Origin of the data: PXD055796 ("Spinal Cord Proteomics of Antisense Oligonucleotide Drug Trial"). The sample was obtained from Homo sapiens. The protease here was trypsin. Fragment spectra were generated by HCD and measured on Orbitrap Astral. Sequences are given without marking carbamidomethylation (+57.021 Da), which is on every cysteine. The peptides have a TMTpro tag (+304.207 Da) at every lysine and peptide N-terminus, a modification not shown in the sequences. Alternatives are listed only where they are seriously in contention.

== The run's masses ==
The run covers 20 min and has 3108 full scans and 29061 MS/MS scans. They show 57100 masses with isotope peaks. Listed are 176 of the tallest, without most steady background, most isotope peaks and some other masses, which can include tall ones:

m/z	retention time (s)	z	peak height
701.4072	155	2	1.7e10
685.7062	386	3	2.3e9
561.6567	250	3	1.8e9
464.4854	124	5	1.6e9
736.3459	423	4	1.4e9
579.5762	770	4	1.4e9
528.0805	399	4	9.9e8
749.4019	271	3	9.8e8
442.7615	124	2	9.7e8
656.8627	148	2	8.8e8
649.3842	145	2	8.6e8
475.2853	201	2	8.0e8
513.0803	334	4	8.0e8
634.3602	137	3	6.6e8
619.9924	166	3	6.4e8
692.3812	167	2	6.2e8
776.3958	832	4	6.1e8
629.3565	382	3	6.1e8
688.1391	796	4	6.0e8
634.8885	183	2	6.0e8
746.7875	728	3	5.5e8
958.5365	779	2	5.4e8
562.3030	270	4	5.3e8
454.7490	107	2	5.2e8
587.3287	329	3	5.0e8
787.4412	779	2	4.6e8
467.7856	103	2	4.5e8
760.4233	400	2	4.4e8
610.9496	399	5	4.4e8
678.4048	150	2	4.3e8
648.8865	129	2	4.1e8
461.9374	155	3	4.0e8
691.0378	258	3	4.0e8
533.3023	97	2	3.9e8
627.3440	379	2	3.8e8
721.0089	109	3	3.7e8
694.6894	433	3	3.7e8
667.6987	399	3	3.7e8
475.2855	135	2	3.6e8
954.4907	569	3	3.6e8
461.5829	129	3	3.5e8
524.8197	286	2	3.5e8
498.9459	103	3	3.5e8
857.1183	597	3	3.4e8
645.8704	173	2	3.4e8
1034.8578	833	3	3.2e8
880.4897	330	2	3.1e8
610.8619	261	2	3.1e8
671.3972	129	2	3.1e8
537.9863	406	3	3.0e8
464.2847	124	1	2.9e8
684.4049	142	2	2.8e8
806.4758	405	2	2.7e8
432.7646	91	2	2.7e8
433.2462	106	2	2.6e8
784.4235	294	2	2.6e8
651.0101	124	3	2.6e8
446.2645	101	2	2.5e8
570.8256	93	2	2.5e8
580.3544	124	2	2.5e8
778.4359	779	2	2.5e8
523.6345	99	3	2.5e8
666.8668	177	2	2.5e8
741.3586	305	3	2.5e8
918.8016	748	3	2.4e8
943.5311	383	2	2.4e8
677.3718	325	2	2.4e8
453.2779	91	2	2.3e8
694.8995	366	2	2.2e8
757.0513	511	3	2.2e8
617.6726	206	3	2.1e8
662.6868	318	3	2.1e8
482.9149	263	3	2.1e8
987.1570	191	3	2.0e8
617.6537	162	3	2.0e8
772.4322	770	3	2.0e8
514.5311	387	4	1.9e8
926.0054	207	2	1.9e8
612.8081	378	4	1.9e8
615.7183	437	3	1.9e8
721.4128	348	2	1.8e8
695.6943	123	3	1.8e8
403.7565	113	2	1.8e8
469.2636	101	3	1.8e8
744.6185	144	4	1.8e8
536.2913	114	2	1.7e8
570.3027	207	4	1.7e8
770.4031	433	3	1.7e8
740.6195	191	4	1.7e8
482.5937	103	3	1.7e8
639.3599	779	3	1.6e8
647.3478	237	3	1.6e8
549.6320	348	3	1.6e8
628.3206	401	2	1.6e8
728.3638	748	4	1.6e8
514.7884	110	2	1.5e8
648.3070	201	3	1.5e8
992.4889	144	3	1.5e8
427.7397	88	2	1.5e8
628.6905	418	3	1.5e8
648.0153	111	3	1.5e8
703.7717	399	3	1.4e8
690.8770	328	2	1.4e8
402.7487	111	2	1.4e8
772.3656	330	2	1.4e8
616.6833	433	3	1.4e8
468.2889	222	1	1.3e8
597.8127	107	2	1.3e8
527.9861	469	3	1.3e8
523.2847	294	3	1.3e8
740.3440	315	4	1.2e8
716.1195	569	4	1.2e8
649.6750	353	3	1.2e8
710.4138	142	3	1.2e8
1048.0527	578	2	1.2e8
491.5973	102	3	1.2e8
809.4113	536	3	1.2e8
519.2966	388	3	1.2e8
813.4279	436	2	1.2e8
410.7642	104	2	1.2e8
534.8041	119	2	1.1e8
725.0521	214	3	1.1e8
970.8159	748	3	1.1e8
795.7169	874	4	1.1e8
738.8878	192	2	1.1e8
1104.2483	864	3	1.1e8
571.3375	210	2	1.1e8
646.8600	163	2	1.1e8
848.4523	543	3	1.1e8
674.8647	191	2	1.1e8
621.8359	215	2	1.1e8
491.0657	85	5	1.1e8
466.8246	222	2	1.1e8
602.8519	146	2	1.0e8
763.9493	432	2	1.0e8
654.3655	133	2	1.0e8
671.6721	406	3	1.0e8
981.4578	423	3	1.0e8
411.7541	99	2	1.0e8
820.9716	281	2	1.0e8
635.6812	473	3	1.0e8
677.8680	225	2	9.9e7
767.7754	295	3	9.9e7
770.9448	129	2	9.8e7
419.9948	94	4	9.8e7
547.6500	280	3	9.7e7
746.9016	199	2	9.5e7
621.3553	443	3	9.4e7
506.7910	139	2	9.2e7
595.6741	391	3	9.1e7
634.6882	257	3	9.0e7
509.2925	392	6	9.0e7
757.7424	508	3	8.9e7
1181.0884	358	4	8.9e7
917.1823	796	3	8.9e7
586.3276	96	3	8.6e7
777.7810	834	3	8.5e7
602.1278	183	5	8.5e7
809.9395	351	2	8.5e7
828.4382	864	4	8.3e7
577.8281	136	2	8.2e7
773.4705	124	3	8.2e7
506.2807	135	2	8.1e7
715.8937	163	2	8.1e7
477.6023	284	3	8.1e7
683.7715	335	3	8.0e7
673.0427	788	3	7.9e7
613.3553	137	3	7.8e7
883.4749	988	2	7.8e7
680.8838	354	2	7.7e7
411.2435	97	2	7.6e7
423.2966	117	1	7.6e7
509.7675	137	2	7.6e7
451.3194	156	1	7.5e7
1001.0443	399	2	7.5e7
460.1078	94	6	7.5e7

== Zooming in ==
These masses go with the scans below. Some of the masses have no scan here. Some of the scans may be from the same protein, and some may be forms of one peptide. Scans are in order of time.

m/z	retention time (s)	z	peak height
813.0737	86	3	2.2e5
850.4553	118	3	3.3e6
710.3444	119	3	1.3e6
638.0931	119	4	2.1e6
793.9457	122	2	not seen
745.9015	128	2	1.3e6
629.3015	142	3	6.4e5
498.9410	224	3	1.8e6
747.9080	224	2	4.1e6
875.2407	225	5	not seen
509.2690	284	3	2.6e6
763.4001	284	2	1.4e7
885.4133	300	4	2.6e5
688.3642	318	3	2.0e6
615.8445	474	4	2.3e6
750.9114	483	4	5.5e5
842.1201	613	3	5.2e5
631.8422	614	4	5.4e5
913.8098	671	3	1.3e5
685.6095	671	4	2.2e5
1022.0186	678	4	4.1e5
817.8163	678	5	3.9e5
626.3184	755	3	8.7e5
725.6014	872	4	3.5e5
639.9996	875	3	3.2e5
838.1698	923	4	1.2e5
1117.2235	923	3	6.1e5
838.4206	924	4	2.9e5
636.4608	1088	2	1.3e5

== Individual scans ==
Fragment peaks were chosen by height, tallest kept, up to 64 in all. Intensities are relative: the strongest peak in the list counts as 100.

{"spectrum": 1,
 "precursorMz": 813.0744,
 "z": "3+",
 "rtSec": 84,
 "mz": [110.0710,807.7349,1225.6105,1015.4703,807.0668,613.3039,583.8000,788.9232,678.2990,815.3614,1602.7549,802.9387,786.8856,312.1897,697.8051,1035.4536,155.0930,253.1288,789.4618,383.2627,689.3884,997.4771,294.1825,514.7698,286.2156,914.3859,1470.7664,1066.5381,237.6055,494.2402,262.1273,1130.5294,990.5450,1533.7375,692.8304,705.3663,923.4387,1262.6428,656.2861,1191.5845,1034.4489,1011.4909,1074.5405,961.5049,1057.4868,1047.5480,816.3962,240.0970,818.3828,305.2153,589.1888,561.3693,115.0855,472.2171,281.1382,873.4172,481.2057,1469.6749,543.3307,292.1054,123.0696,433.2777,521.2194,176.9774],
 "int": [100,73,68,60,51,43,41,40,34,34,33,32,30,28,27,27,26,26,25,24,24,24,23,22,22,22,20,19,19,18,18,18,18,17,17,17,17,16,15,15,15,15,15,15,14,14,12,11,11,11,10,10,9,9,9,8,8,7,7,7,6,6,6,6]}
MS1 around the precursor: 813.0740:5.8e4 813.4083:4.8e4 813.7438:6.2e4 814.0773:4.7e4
Candidate: QQQQSGNHPITVHCSAGAGR (90%)
From: Receptor-type tyrosine-protein phosphatase alpha (PTPRA, P18433)
Assignments:
imm H	110.0710
int(PIT-H2O)	294.1825
tag ion	305.2153
int(PIT)	312.1897
b1	433.2777
int(QQQS)	472.2171
b2-H2O	543.3307
y12^2	613.3039
y7	678.2990
b3	689.3884
b12-H2O^2	802.9387
parent-H2O^3	807.0668
y8	815.3614
b6	961.5049
y10-H2O	997.4771
y10	1015.4703
y12	1225.6105
y15	1533.7375
y16-H2O	1602.7549

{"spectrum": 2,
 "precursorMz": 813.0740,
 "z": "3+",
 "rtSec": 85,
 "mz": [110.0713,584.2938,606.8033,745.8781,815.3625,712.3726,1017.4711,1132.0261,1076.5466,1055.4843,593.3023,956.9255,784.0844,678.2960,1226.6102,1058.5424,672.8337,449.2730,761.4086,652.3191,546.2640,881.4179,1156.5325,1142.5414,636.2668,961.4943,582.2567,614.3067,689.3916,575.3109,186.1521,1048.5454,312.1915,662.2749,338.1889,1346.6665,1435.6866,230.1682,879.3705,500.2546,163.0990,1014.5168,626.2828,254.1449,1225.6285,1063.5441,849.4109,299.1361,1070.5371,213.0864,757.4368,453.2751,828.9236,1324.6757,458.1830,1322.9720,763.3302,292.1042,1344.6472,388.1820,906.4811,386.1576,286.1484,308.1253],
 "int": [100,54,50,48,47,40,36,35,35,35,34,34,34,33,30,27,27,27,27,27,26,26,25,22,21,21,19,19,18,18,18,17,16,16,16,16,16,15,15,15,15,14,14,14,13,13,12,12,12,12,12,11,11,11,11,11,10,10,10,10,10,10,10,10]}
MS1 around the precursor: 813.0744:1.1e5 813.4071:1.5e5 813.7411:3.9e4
The same precursor as scan 1 and at about the same time. The peaks in common include scan 1's b3, b6, y7, y8 and y12.
Candidate: QQQQSGNHPITVHCSAGAGR (90%)
From: Receptor-type tyrosine-protein phosphatase alpha (PTPRA, P18433)
Assignments:
imm H	110.0713
y3-NH3	286.1484
int(PIT)	312.1915
y6-H2O	500.2546
b8^2	606.8033
y13-H2O^2	672.8337
y7	678.2960
b3	689.3916
y8	815.3625
b6	961.4943
y12	1225.6285
y13-H2O	1344.6472

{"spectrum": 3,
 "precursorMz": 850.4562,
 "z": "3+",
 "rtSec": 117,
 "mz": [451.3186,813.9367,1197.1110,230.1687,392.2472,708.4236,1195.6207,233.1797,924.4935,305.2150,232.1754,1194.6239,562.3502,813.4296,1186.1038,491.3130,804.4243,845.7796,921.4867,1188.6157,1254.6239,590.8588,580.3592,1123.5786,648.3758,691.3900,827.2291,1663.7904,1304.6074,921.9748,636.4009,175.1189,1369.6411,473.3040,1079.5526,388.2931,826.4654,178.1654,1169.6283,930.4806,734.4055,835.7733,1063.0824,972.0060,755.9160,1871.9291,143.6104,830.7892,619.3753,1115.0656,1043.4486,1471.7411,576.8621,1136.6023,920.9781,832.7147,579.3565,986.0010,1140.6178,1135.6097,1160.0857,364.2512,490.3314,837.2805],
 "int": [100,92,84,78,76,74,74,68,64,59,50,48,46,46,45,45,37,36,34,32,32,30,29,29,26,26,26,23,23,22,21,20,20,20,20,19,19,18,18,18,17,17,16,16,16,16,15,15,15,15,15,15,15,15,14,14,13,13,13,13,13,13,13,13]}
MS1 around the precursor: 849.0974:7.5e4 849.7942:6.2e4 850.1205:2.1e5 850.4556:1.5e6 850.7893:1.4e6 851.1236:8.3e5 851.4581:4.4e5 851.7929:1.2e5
Candidate: SVAGKEDNTDTDQEK (99%)
From: Kinesin-like protein KIF21A (KIF21A, Q7Z4S6)
Assignments:
tag ion	305.2150
a1	364.2512
b1	392.2472
y1	451.3186
b2-H2O	473.3040
b2	491.3130
b3	562.3502
y2	580.3592
b6^2	590.8588
b4	619.3753
b7^2	648.3758
y3-NH3	691.3900
y3	708.4236
b9^2	755.9160
b10-H2O^2	804.4243
b10^2	813.4296
b12^2	921.4867
y5	924.4935
y12-NH3^2	986.0010
y14^2	1079.5526
y8	1254.6239
y9	1369.6411

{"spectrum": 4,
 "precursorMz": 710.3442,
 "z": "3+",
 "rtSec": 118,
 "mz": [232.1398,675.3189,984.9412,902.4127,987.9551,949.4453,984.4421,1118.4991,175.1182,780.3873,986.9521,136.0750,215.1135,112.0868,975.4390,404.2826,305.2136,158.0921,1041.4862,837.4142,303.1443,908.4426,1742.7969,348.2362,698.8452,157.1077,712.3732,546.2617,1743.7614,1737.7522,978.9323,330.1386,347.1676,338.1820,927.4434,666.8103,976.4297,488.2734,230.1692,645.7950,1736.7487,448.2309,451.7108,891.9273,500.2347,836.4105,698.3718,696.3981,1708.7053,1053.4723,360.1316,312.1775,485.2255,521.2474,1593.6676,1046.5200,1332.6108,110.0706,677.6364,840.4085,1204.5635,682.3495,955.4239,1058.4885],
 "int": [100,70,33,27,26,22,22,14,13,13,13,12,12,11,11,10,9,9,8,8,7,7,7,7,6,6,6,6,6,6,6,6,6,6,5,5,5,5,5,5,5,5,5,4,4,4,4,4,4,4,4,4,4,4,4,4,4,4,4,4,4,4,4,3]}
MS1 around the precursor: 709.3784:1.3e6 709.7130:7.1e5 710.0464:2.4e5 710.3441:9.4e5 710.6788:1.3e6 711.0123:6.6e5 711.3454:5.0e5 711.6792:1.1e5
Candidate: VTCDGAYRPVCAQDGR (99%)
From: Agrin (AGRN, O00468)
Assignments:
imm R-NH3	112.0868
imm Y	136.0750
y1-H2O	157.1077
y1-NH3	158.0921
y1	175.1182
y2-NH3	215.1135
y2	232.1398
tag ion	305.2136
y3-NH3	330.1386
y3	347.1676
int(CAQ)	360.1316
b1	404.2826
int(GAYR)	448.2309
y8^2	451.7108
y9-NH3^2	521.2474
y5	546.2617
y12-NH3^2	666.8103
y12^2	675.3189
b10^2	712.3732
b4	780.3873
b5	837.4142
b13^2	891.9273
y8	902.4127
b6	908.4426
b14^2	949.4453
y9-NH3	1041.4862
y10-NH3	1204.5635
y12-NH3	1332.6108
y15-NH3	1708.7053

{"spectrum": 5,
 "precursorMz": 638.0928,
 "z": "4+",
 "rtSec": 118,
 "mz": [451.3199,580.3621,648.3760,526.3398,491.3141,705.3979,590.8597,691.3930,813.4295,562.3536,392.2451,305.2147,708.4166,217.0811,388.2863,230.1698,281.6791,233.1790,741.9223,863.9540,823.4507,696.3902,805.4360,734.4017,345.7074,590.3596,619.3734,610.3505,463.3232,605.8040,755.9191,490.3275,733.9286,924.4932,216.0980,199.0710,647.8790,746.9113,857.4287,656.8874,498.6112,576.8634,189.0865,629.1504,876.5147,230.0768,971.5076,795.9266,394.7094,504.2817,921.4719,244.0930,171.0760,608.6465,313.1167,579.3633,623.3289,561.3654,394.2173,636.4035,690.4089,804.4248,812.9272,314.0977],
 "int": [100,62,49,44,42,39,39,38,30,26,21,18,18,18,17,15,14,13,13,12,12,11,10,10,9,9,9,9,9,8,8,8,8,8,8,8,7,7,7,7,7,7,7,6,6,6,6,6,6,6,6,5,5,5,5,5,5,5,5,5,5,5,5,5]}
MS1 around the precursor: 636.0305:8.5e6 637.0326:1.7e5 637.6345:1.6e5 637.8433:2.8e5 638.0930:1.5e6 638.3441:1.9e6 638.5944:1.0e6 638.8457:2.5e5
Same neutral mass as scan 3, in a different charge state and at about the same time. Recurring here: scan 3's b7^2, b9^2, b10^2, b12^2, y1, y2, y3 and y5.
Candidate: SVAGKEDNTDTDQEK (99%)
From: Kinesin-like protein KIF21A (KIF21A, Q7Z4S6)
Assignments:
int(TD-CO)	189.0865
int(TD-H2O)	199.0710
int(NT)	216.0980
int(TD)	217.0811
int(DN)	230.0768
int(DQ)	244.0930
y2-H2O^2	281.6791
tag ion	305.2147
y3-H2O^2	345.7074
b1	392.2451
y1	451.3199
a2	463.3232
int(GK)	490.3275
b2	491.3141
b5^2	526.3398
int(AGK)	561.3654
b3	562.3536
y2	580.3621
b6^2	590.8597
b4	619.3734
b7^2	648.3760
y3-H2O	690.4089
y3-NH3	691.3930
b8-H2O^2	696.3902
b8^2	705.3979
y3	708.4166
int(GKED)	734.4017
b9-H2O^2	746.9113
b9^2	755.9191
b10-H2O^2	804.4248
y4-H2O	805.4360
b10^2	813.4295
y4	823.4507
b11^2	863.9540
b12^2	921.4719
y5	924.4932

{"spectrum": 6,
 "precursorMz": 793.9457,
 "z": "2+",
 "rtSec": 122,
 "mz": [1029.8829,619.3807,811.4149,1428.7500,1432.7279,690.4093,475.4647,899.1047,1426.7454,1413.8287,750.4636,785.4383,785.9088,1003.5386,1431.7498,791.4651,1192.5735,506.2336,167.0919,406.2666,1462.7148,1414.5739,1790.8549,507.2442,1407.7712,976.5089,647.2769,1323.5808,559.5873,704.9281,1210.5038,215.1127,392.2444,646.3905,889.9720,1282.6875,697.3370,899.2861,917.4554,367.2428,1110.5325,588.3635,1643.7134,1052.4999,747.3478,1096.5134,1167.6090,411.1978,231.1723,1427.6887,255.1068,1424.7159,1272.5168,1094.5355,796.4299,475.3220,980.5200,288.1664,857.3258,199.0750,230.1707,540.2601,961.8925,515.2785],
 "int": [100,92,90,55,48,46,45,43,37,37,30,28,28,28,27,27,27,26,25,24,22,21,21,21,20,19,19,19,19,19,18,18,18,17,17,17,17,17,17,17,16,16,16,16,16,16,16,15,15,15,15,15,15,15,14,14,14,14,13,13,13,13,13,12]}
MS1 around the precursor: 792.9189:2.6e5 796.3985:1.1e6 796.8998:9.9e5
Candidate: SVQATTEN[Deamidated]K (90%)
From: Delta(3,5)-Delta(2,4)-dienoyl-CoA isomerase, mitochondrial (ECH1, Q13011)
Assignments:
b1	392.2444
b3	619.3807
b4	690.4093
parent-NH3^2	785.4383
b5	791.4651
y4	796.4299
b7-H2O	1003.5386

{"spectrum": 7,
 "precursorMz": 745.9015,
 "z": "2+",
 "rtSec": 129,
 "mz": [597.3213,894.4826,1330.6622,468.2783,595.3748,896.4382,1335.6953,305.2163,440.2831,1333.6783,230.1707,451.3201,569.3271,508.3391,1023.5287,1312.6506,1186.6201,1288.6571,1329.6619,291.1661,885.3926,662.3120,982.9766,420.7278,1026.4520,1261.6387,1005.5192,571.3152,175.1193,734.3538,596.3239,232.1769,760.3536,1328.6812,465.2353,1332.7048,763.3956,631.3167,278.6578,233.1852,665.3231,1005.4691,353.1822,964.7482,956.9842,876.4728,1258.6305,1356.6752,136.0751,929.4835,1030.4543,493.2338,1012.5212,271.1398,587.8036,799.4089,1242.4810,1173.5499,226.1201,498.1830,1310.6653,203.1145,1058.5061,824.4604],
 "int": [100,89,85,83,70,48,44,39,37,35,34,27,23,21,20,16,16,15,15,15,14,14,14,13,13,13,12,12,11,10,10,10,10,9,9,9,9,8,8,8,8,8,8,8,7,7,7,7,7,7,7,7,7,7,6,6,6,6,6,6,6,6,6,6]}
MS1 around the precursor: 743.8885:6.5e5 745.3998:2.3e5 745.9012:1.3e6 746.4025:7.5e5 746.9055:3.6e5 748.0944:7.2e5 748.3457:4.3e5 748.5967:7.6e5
Candidate: YEPSDSGK (98%)
From: 1-phosphatidylinositol 4,5-bisphosphate phosphodiesterase delta-4 (PLCD4, Q9BRC7)
Assignments:
imm Y	136.0751
tag ion	305.2163
a1	440.2831
y1	451.3201
b1	468.2783
y2	508.3391
a2	569.3271
y3	595.3748
b2	597.3213
b4-H2O	763.3956
y6-H2O	876.4728
y6	894.4826
b5	896.4382
y7-H2O	1005.5192
y7	1023.5287

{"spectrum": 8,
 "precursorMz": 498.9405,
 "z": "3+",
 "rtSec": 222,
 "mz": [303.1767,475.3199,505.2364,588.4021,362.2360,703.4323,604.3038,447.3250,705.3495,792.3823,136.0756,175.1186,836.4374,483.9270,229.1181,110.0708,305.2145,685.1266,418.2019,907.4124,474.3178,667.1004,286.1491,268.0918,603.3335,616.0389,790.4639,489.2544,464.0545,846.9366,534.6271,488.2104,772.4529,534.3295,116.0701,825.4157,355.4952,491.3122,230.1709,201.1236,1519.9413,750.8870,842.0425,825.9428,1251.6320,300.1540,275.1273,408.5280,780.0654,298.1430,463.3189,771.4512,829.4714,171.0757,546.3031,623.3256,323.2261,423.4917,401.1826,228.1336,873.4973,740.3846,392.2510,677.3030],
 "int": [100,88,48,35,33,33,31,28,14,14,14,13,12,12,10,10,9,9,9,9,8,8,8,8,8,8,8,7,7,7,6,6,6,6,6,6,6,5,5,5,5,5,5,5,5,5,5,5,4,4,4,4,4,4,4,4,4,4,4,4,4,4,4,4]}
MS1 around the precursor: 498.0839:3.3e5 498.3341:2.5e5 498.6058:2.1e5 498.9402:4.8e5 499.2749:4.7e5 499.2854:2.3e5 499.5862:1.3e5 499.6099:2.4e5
Candidate: GIIDSTVSDQR (99%)
From: Plasma membrane calcium-transporting ATPase 1 (ATP2B1, P20020)
Assignments:
y1	175.1186
int(TV)	201.1236
int(ID)	229.1181
y2-NH3	286.1491
y2	303.1767
tag ion	305.2145
b1	362.2360
y3-NH3	401.1826
y3	418.2019
a2	447.3250
b2	475.3199
y4-NH3	488.2104
y4	505.2364
b3	588.4021
y5	604.3038
b4	703.4323
y6	705.3495
b5-H2O	772.4529
b5	790.4639
y7	792.3823
b6-H2O	873.4973
y8	907.4124

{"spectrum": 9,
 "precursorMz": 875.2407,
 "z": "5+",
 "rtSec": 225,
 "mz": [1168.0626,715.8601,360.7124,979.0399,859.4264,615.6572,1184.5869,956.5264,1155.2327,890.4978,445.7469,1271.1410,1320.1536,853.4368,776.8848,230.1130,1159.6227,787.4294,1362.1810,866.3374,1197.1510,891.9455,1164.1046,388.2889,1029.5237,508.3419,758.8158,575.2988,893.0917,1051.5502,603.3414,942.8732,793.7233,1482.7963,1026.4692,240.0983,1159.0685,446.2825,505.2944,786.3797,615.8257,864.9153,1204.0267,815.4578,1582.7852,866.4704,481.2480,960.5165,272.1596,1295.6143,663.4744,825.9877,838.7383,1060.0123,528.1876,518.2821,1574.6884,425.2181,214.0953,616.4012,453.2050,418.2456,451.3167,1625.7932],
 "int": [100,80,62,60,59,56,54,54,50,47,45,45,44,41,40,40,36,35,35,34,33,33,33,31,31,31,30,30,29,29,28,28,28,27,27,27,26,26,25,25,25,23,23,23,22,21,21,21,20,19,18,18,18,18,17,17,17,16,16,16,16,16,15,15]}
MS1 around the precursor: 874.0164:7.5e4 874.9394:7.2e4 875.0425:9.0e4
Candidate: no confident match

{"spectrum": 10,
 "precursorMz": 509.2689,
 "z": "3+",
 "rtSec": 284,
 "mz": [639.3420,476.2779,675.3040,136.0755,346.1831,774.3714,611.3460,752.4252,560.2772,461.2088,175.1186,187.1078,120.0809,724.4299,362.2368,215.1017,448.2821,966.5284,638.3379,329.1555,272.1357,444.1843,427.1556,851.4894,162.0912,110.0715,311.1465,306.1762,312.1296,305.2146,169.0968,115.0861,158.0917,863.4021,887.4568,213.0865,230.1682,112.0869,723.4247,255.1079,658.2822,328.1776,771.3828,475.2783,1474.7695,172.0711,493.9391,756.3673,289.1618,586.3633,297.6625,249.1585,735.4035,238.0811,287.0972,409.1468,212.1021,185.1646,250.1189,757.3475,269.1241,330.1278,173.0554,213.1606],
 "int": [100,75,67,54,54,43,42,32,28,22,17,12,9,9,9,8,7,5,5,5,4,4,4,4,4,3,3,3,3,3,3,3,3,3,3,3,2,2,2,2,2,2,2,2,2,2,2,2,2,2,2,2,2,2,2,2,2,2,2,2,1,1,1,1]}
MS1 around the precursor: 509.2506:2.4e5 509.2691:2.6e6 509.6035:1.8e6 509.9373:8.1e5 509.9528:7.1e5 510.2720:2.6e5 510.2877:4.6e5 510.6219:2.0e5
Candidate: GNYLVDVDGNR (99%)
From: 4-aminobutyrate aminotransferase, mitochondrial (ABAT, P80404)
Assignments:
imm R-NH3	112.0869
imm Y	136.0755
y1-NH3	158.0917
int(GN)	172.0711
int(DG)	173.0554
y1	175.1186
int(LV-CO)	185.1646
int(VD-CO)	187.1078
int(LV)	213.1606
int(VD)	215.1017
y2-NH3	272.1357
int(DGN)	287.0972
y2	289.1618
tag ion	305.2146
y3-NH3	329.1555
int(DVD)	330.1278
y3	346.1831
b1	362.2368
y4-NH3	444.1843
a2	448.2821
y4	461.2088
b2	476.2779
y5	560.2772
a3	611.3460
b3	639.3420
y6-NH3	658.2822
y6	675.3040
a4	724.4299
b4-NH3	735.4035
b4	752.4252
y7-H2O	756.3673
y7-NH3	757.3475
y7	774.3714
b5	851.4894
y8	887.4568
b6	966.5284

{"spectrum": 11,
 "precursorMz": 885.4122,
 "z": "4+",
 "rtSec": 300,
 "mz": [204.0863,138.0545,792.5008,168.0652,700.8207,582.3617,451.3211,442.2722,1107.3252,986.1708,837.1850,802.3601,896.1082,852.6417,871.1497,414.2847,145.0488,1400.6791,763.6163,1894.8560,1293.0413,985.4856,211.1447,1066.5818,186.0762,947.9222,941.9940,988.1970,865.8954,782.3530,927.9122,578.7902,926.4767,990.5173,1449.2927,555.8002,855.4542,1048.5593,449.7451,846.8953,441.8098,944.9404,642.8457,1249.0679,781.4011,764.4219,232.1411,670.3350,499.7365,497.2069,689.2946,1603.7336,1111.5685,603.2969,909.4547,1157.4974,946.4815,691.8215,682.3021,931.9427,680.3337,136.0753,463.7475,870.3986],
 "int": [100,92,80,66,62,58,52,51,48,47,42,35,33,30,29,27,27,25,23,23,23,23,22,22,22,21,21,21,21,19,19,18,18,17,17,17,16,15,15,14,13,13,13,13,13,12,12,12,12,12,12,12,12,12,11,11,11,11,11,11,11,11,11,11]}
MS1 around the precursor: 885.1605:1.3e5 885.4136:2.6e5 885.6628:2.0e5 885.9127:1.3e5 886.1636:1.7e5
Candidate: HPCN[Glycan:HexNAc2Hex4]ITEEDYQPLMK isolated at M+1 (90%)
From: ADP-ribosyl cyclase/cyclic ADP-ribose hydrolase 1 (CD38, P28907)
Assignments:
imm Y	136.0753
ox HexNAc fragment	138.0545
ox HexNAc-2H2O	168.0652
ox HexNAc-H2O	186.0762
ox HexNAc	204.0863
int(PL)	211.1447
a1	414.2847
b1	442.2722
y1	451.3211
b5^2	463.7475
b7^2	578.7902
y2	582.3617
b9-H2O^2	691.8215
b9^2	700.8207
Y3^4	763.6163
b10^2	782.3530
y4	792.5008
Y1^3	896.1082
b5-NH3	909.4547
b5	926.4767
y6-NH3	1066.5818

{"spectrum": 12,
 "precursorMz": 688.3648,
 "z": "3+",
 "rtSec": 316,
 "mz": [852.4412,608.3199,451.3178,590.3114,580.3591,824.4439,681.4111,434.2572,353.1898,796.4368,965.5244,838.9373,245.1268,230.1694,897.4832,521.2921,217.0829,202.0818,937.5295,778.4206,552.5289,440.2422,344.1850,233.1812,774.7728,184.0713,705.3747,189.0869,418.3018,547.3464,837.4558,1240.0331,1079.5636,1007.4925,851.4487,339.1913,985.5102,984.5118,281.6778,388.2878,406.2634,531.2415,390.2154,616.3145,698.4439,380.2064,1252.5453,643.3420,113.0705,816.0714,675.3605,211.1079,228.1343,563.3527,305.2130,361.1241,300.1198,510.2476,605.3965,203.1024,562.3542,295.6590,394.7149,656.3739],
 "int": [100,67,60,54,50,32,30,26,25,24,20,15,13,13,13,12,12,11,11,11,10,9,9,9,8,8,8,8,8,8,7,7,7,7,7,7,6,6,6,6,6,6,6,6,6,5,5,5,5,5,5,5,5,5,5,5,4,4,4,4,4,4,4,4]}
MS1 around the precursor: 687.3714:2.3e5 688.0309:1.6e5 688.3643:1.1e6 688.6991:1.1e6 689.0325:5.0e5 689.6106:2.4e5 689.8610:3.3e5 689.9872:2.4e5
Candidate: ESSPFINSTDTEK (99%)
From: Solute carrier family 12 member 5 (SLC12A5, Q9H2X9)
Assignments:
int(NS-H2O)	184.0713
int(ST)	189.0869
int(NS)	202.0818
int(TD)	217.0829
int(IN)	228.1343
int(PF)	245.1268
y2-H2O^2	281.6778
tag ion	305.2130
y4-NH3^2	390.2154
a1	406.2634
b1	434.2572
y5-H2O^2	440.2422
y1	451.3178
b2	521.2921
y2-H2O	562.3542
y2	580.3591
b3-H2O	590.3114
b3	608.3199
y3	681.4111
b4	705.3747
y4-H2O	778.4206
y4	796.4368
a5	824.4439
b5	852.4412
y5	897.4832
a6	937.5295
b6	965.5244
y6	984.5118
y6 M+1	985.5102
b7	1079.5636

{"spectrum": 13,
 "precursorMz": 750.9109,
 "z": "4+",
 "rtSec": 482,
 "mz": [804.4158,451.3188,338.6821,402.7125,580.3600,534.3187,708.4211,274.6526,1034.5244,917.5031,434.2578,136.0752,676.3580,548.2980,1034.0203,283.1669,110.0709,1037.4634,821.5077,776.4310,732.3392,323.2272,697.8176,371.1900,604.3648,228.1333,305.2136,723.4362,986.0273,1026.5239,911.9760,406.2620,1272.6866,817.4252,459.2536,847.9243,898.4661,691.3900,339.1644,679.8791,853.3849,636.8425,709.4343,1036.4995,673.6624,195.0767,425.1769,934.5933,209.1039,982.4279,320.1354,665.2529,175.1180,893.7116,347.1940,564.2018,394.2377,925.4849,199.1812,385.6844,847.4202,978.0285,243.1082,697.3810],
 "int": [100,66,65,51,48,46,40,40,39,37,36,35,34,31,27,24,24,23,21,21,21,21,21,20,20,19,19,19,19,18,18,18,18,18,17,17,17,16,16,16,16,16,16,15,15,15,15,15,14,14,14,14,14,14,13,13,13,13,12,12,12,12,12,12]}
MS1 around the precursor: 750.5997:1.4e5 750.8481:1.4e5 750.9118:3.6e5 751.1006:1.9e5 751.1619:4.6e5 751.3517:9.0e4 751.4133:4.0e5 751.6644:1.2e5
Candidate: ENQQIINQIQESHAEIIQEK (99%)
From: RB1-inducible coiled-coil protein 1 (RB1CC1, Q8TDY2)
Assignments:
imm H	110.0709
tag ion	305.2136
int(IQE)	371.1900
a1	406.2620
int(ESHA)	425.1769
b1	434.2578
y1	451.3188
b2	548.2980
y2	580.3600
b3	676.3580
y9^2	679.8791
y3-NH3	691.3900
y3	708.4211
b4	804.4158
y4	821.5077
b5	917.5031
b13-NH3^2	925.4849
y5	934.5933
y14^2	986.0273
b15^2	1034.0203
b15^2 M+1	1034.5244
b8	1272.6866

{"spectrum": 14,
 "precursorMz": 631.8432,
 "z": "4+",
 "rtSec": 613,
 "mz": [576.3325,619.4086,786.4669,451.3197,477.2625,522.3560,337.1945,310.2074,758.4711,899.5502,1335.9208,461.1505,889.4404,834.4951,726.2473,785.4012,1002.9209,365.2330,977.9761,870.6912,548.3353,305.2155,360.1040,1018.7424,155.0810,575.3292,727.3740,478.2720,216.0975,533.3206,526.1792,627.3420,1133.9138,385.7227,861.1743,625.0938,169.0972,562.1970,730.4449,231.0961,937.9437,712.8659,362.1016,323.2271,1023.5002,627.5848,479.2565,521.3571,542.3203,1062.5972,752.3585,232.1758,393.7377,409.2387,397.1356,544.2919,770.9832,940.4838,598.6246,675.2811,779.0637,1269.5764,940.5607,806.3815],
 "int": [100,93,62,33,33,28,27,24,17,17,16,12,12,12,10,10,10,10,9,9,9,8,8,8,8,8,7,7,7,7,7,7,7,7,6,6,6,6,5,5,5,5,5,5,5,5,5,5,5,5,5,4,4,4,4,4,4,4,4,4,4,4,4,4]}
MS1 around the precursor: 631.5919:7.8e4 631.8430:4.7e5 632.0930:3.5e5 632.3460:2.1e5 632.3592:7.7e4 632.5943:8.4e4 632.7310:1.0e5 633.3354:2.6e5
Candidate: GDVPILTTEDDMVSQPAK (90%)
From: Metaxin-3 (MTX3, Q5HYI7)
Assignments:
int(PA)	169.0972
int(SQ)	216.0975
int(TE)	231.0961
tag ion	305.2155
y3^2	310.2074
int(EDD)	360.1040
int(DDM)	362.1016
y5-NH3^2	409.2387
y1	451.3197
int(TEDD)	461.1505
b2	477.2625
y2	522.3560
a3	548.3353
b3	576.3325
y3	619.4086
parent-H2O^4	627.3420
parent-NH3^4	627.5848
y4-NH3	730.4449
a5	758.4711
b5	786.4669
y5	834.4951
b6	899.5502

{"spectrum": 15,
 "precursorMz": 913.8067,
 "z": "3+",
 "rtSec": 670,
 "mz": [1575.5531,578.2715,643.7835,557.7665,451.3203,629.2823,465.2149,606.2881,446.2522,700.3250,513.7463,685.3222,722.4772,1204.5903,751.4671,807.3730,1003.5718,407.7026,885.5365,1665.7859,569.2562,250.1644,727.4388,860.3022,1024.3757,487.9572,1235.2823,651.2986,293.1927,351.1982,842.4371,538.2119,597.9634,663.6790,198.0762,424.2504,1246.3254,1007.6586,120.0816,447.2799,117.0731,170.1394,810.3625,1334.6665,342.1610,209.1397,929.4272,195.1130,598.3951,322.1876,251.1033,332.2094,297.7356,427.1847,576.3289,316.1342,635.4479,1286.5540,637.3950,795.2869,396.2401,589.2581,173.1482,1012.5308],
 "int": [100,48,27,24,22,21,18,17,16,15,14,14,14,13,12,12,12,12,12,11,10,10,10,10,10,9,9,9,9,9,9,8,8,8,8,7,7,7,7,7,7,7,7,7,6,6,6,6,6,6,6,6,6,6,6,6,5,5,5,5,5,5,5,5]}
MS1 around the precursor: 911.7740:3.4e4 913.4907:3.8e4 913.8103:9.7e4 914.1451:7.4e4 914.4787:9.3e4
Candidate: EHENDPEMLVDLQYSLAK (99%)
From: Dedicator of cytokinesis protein 9 (DOCK9, Q9BZ29)
Assignments:
b4^2	407.7026
y1	451.3203
b5^2	465.2149
b6^2	513.7463
b7-H2O^2	569.2562
b7^2	578.2715
y3	635.4479
b8^2	643.7835
int(PEMLVD)	685.3222
b9^2	700.3250
y4	722.4772
y10^2	727.4388
b11^2	807.3730
y5	885.5365
b5	929.4272
b8	1286.5540

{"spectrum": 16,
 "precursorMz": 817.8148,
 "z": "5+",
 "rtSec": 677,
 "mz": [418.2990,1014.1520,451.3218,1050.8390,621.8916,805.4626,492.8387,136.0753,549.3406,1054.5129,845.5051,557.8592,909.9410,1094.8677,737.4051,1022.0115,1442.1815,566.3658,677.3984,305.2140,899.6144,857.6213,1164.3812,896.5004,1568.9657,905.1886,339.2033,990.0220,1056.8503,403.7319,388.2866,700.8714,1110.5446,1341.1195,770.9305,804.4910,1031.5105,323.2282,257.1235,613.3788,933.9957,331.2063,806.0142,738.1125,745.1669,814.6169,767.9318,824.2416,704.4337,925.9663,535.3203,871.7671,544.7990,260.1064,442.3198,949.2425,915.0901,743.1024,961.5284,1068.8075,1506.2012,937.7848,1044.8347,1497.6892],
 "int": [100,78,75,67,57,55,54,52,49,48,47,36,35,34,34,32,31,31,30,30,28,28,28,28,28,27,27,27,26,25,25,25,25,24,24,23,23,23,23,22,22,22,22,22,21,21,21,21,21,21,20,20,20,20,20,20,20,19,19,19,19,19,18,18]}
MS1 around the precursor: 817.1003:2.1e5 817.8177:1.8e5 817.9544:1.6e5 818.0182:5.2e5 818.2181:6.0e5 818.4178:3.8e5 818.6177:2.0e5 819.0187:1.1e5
Candidate: LMQQLQDLEECREELDTDEYEETKK (99%)
From: Protein LZIC (LZIC, Q8WZA0)
Assignments:
imm Y	136.0753
tag ion	305.2140
b1	418.2990
y2^2	442.3198
y1	451.3218
y3^2	492.8387
b2	549.3406
y5-NH3^2	613.3788
y5^2	621.8916
b3	677.3984
y7^2	767.9318
b4	805.4626
y17^3	937.7848
y11^2	990.0220
b15^2	1110.5446

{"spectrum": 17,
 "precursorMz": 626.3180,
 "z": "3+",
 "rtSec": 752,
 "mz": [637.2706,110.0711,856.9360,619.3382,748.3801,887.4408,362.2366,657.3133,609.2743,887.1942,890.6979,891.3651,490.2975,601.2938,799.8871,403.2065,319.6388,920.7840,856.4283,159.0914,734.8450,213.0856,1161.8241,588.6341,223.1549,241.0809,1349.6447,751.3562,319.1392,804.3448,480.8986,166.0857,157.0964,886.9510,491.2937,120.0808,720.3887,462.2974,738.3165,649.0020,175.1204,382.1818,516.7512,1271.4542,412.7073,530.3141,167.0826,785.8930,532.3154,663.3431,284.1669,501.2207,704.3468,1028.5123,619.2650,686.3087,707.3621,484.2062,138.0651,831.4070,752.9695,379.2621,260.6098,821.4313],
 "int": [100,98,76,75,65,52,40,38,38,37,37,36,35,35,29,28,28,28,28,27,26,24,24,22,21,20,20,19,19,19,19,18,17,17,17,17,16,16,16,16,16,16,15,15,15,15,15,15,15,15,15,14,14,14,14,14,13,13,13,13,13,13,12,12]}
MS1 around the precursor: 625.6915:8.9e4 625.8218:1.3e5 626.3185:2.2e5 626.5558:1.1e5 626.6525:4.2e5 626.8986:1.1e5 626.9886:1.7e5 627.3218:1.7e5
Candidate: unassigned

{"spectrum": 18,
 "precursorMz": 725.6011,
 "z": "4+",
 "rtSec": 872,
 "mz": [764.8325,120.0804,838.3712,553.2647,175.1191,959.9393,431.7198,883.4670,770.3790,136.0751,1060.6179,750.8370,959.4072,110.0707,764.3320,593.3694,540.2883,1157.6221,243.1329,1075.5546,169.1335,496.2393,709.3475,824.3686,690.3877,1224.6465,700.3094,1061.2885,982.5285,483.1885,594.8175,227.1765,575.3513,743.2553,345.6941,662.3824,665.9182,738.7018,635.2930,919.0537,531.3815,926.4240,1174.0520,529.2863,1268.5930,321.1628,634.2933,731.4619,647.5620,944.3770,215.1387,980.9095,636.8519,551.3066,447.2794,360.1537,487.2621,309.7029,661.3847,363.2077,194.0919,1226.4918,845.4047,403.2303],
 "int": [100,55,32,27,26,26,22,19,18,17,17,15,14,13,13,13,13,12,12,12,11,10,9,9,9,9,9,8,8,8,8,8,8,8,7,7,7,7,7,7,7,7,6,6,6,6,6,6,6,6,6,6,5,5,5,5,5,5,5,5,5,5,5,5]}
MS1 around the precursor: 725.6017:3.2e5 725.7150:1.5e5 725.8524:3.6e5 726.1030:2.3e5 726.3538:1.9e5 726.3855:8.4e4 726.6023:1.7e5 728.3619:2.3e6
Candidate: NRN[Deamidated]GDENYMEFLEVLTEHLDR (95%)
From: Solute carrier family 12 member 5 (SLC12A5, Q9H2X9)
Assignments:
imm H	110.0707
imm F	120.0804
imm Y	136.0751
y1	175.1191
int(LT)	215.1387
int(LE)	243.1329
b3^2	345.6941
y3	403.2303
b5^2	431.7198
b6^2	496.2393
y4	540.2883
b7^2	553.2647
b2	575.3513
a3	662.3824
b3	690.3877
b9^2	700.3094
b10^2	764.8325
y6	770.3790
b11^2	838.3712
b5-NH3	845.4047
y7	883.4670
y8	982.5285
y10	1224.6465
b8	1268.5930

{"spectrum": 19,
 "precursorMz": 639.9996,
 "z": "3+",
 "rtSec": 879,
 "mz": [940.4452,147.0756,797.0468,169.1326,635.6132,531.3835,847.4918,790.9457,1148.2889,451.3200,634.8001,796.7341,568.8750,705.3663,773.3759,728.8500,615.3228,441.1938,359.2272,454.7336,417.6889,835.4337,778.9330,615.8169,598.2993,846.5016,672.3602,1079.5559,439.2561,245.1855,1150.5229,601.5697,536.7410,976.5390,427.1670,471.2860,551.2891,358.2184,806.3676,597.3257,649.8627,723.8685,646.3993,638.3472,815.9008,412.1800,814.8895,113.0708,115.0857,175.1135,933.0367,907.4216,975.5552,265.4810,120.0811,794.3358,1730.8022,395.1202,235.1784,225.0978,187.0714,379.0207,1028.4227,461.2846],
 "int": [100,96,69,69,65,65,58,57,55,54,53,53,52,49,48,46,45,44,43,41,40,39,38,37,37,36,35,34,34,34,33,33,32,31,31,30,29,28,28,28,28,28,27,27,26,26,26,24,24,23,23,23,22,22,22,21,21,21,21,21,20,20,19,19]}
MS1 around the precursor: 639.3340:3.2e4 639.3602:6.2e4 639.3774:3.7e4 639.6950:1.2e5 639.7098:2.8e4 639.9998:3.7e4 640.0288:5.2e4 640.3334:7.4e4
Candidate: unassigned

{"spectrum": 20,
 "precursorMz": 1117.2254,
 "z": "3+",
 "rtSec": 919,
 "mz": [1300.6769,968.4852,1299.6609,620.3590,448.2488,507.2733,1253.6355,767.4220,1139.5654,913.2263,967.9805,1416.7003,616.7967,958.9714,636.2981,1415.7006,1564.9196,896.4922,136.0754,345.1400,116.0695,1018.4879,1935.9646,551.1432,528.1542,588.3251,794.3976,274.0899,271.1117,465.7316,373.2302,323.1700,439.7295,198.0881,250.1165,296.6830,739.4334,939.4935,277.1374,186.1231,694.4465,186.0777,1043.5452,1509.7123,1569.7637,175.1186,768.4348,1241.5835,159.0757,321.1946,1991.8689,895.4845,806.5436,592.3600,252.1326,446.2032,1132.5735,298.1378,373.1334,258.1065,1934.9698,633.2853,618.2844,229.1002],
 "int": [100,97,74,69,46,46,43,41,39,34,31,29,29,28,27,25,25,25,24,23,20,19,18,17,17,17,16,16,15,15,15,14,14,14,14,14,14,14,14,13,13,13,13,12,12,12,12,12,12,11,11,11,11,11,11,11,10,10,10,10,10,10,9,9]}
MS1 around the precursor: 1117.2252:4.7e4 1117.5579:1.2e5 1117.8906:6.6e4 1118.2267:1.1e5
Candidate: SDLFQEDLYPPTAGPDPALTAEEWLGGR (90%)
From: Coronin-1A (CORO1A, P31146)
Assignments:
imm Y	136.0754
y1	175.1186
int(QED)	373.1334
b2	507.2733
y5	588.3251
a3	592.3600
b3	620.3590
a4	739.4334
b4	767.4220
b5	895.4845
y19-H2O^2	958.9714
y19^2	967.9805
y9	1018.4879
b7	1139.5654
y12	1299.6609
b9	1415.7006
b9 M+1	1416.7003
y19	1934.9698
b15	1935.9646

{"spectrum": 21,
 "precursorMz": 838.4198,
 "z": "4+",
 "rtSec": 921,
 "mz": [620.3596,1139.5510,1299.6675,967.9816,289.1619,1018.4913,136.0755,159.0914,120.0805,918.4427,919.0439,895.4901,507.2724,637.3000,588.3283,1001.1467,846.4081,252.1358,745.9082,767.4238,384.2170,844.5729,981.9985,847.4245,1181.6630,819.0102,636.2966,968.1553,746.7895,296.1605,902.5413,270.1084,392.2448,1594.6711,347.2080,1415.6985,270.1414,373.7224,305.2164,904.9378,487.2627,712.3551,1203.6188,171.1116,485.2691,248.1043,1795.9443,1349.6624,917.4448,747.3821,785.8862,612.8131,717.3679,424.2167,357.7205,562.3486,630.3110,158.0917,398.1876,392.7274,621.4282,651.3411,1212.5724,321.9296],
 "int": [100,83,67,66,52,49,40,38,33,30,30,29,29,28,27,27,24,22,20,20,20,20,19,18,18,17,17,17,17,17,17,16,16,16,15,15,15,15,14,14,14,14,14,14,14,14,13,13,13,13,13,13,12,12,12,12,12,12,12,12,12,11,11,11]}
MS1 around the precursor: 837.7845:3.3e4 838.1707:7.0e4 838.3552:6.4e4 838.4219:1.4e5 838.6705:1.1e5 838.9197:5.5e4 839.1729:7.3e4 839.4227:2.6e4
Candidate: SDLFQEDLYPPTAGPDPALTAEEWLGGR isolated at M+1 (99%)
From: Coronin-1A (CORO1A, P31146)
Assignments:
imm F	120.0805
imm Y	136.0755
y1-NH3	158.0917
imm W	159.0914
int(LG)	171.1116
int(GPD)	270.1084
y3	289.1619
int(PPT)	296.1605
tag ion	305.2164
b1	392.2448
int(PPTAG)	424.2167
b2	507.2724
y5	588.3283
b3	620.3596
y6	717.3679
b4	767.4238
y7	846.4081
b5	895.4901
y8	917.4448
y8 M+1	918.4427
y19^2	967.9816
y9	1018.4913
b7	1139.5510
y12	1299.6675
b9	1415.6985

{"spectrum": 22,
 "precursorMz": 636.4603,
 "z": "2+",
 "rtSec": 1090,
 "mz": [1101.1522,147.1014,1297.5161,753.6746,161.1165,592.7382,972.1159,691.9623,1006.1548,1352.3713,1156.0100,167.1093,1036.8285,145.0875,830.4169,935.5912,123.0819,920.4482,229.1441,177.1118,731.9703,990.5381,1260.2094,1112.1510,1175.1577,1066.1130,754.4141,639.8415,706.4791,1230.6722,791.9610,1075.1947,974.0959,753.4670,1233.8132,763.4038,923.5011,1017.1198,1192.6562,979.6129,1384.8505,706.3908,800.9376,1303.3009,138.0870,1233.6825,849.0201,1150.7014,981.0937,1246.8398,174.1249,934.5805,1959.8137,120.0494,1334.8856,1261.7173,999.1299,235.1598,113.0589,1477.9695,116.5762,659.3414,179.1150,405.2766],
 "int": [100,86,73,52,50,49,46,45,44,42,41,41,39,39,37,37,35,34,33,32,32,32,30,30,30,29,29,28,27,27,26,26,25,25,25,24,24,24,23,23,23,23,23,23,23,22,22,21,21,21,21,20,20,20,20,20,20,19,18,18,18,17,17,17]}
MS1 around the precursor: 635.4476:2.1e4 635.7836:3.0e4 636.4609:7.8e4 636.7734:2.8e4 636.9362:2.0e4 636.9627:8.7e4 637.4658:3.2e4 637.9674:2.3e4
Candidate: unassigned

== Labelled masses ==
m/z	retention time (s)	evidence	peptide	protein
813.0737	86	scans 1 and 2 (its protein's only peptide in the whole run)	QQQQSGNHPITVHCSAGAGR	PTPRA (rests on one peptide)
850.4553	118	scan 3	SVAGKEDNTDTDQEK	KIF21A
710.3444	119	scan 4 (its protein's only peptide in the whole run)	VTCDGAYRPVCAQDGR	AGRN (rests on one peptide)
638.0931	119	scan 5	SVAGKEDNTDTDQEK	KIF21A
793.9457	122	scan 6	SVQATTEN[Deamidated]K	ECH1
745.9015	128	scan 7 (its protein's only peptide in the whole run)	YEPSDSGK	PLCD4 (rests on one peptide)
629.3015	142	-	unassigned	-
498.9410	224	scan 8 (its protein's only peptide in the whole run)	GIIDSTVSDQR	ATP2B1 (rests on one peptide)
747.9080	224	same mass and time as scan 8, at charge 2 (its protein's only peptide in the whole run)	GIIDSTVSDQR	ATP2B1 (rests on one peptide)
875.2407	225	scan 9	unassigned	-
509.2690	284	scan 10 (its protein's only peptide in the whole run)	GNYLVDVDGNR	ABAT (rests on one peptide)
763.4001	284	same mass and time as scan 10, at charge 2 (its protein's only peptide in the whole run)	GNYLVDVDGNR	ABAT (rests on one peptide)
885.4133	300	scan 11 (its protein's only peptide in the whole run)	HPCN[Glycan:HexNAc2Hex4]ITEEDYQPLMK isolated at M+1	CD38 (rests on one peptide)
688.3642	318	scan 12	ESSPFINSTDTEK	SLC12A5
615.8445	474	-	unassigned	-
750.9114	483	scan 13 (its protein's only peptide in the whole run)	ENQQIINQIQESHAEIIQEK	RB1CC1 (rests on one peptide)
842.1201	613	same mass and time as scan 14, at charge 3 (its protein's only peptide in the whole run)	GDVPILTTEDDMVSQPAK	MTX3 (rests on one peptide)
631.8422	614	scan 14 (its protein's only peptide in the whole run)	GDVPILTTEDDMVSQPAK	MTX3 (rests on one peptide)
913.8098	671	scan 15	EHENDPEMLVDLQYSLAK	DOCK9
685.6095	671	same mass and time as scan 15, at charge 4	EHENDPEMLVDLQYSLAK	DOCK9
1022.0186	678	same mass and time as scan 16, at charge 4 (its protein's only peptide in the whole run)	LMQQLQDLEECREELDTDEYEETKK	LZIC (rests on one peptide)
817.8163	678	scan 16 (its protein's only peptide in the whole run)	LMQQLQDLEECREELDTDEYEETKK	LZIC (rests on one peptide)
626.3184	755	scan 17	unassigned	-
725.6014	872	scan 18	NRN[Deamidated]GDENYMEFLEVLTEHLDR	SLC12A5
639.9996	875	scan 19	unassigned	-
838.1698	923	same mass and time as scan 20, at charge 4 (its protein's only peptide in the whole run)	SDLFQEDLYPPTAGPDPALTAEEWLGGR	CORO1A (rests on one peptide)
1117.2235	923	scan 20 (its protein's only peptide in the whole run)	SDLFQEDLYPPTAGPDPALTAEEWLGGR	CORO1A (rests on one peptide)
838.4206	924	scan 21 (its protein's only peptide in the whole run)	SDLFQEDLYPPTAGPDPALTAEEWLGGR isolated at M+1	CORO1A (rests on one peptide)
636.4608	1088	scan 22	unassigned	-

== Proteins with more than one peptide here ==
- Scans 12 and 18: 2 peptides of Solute carrier family 12 member 5 (SLC12A5, Q9H2X9). These scans cover residues 47-59 and 1103-1123 of its 1139 residues.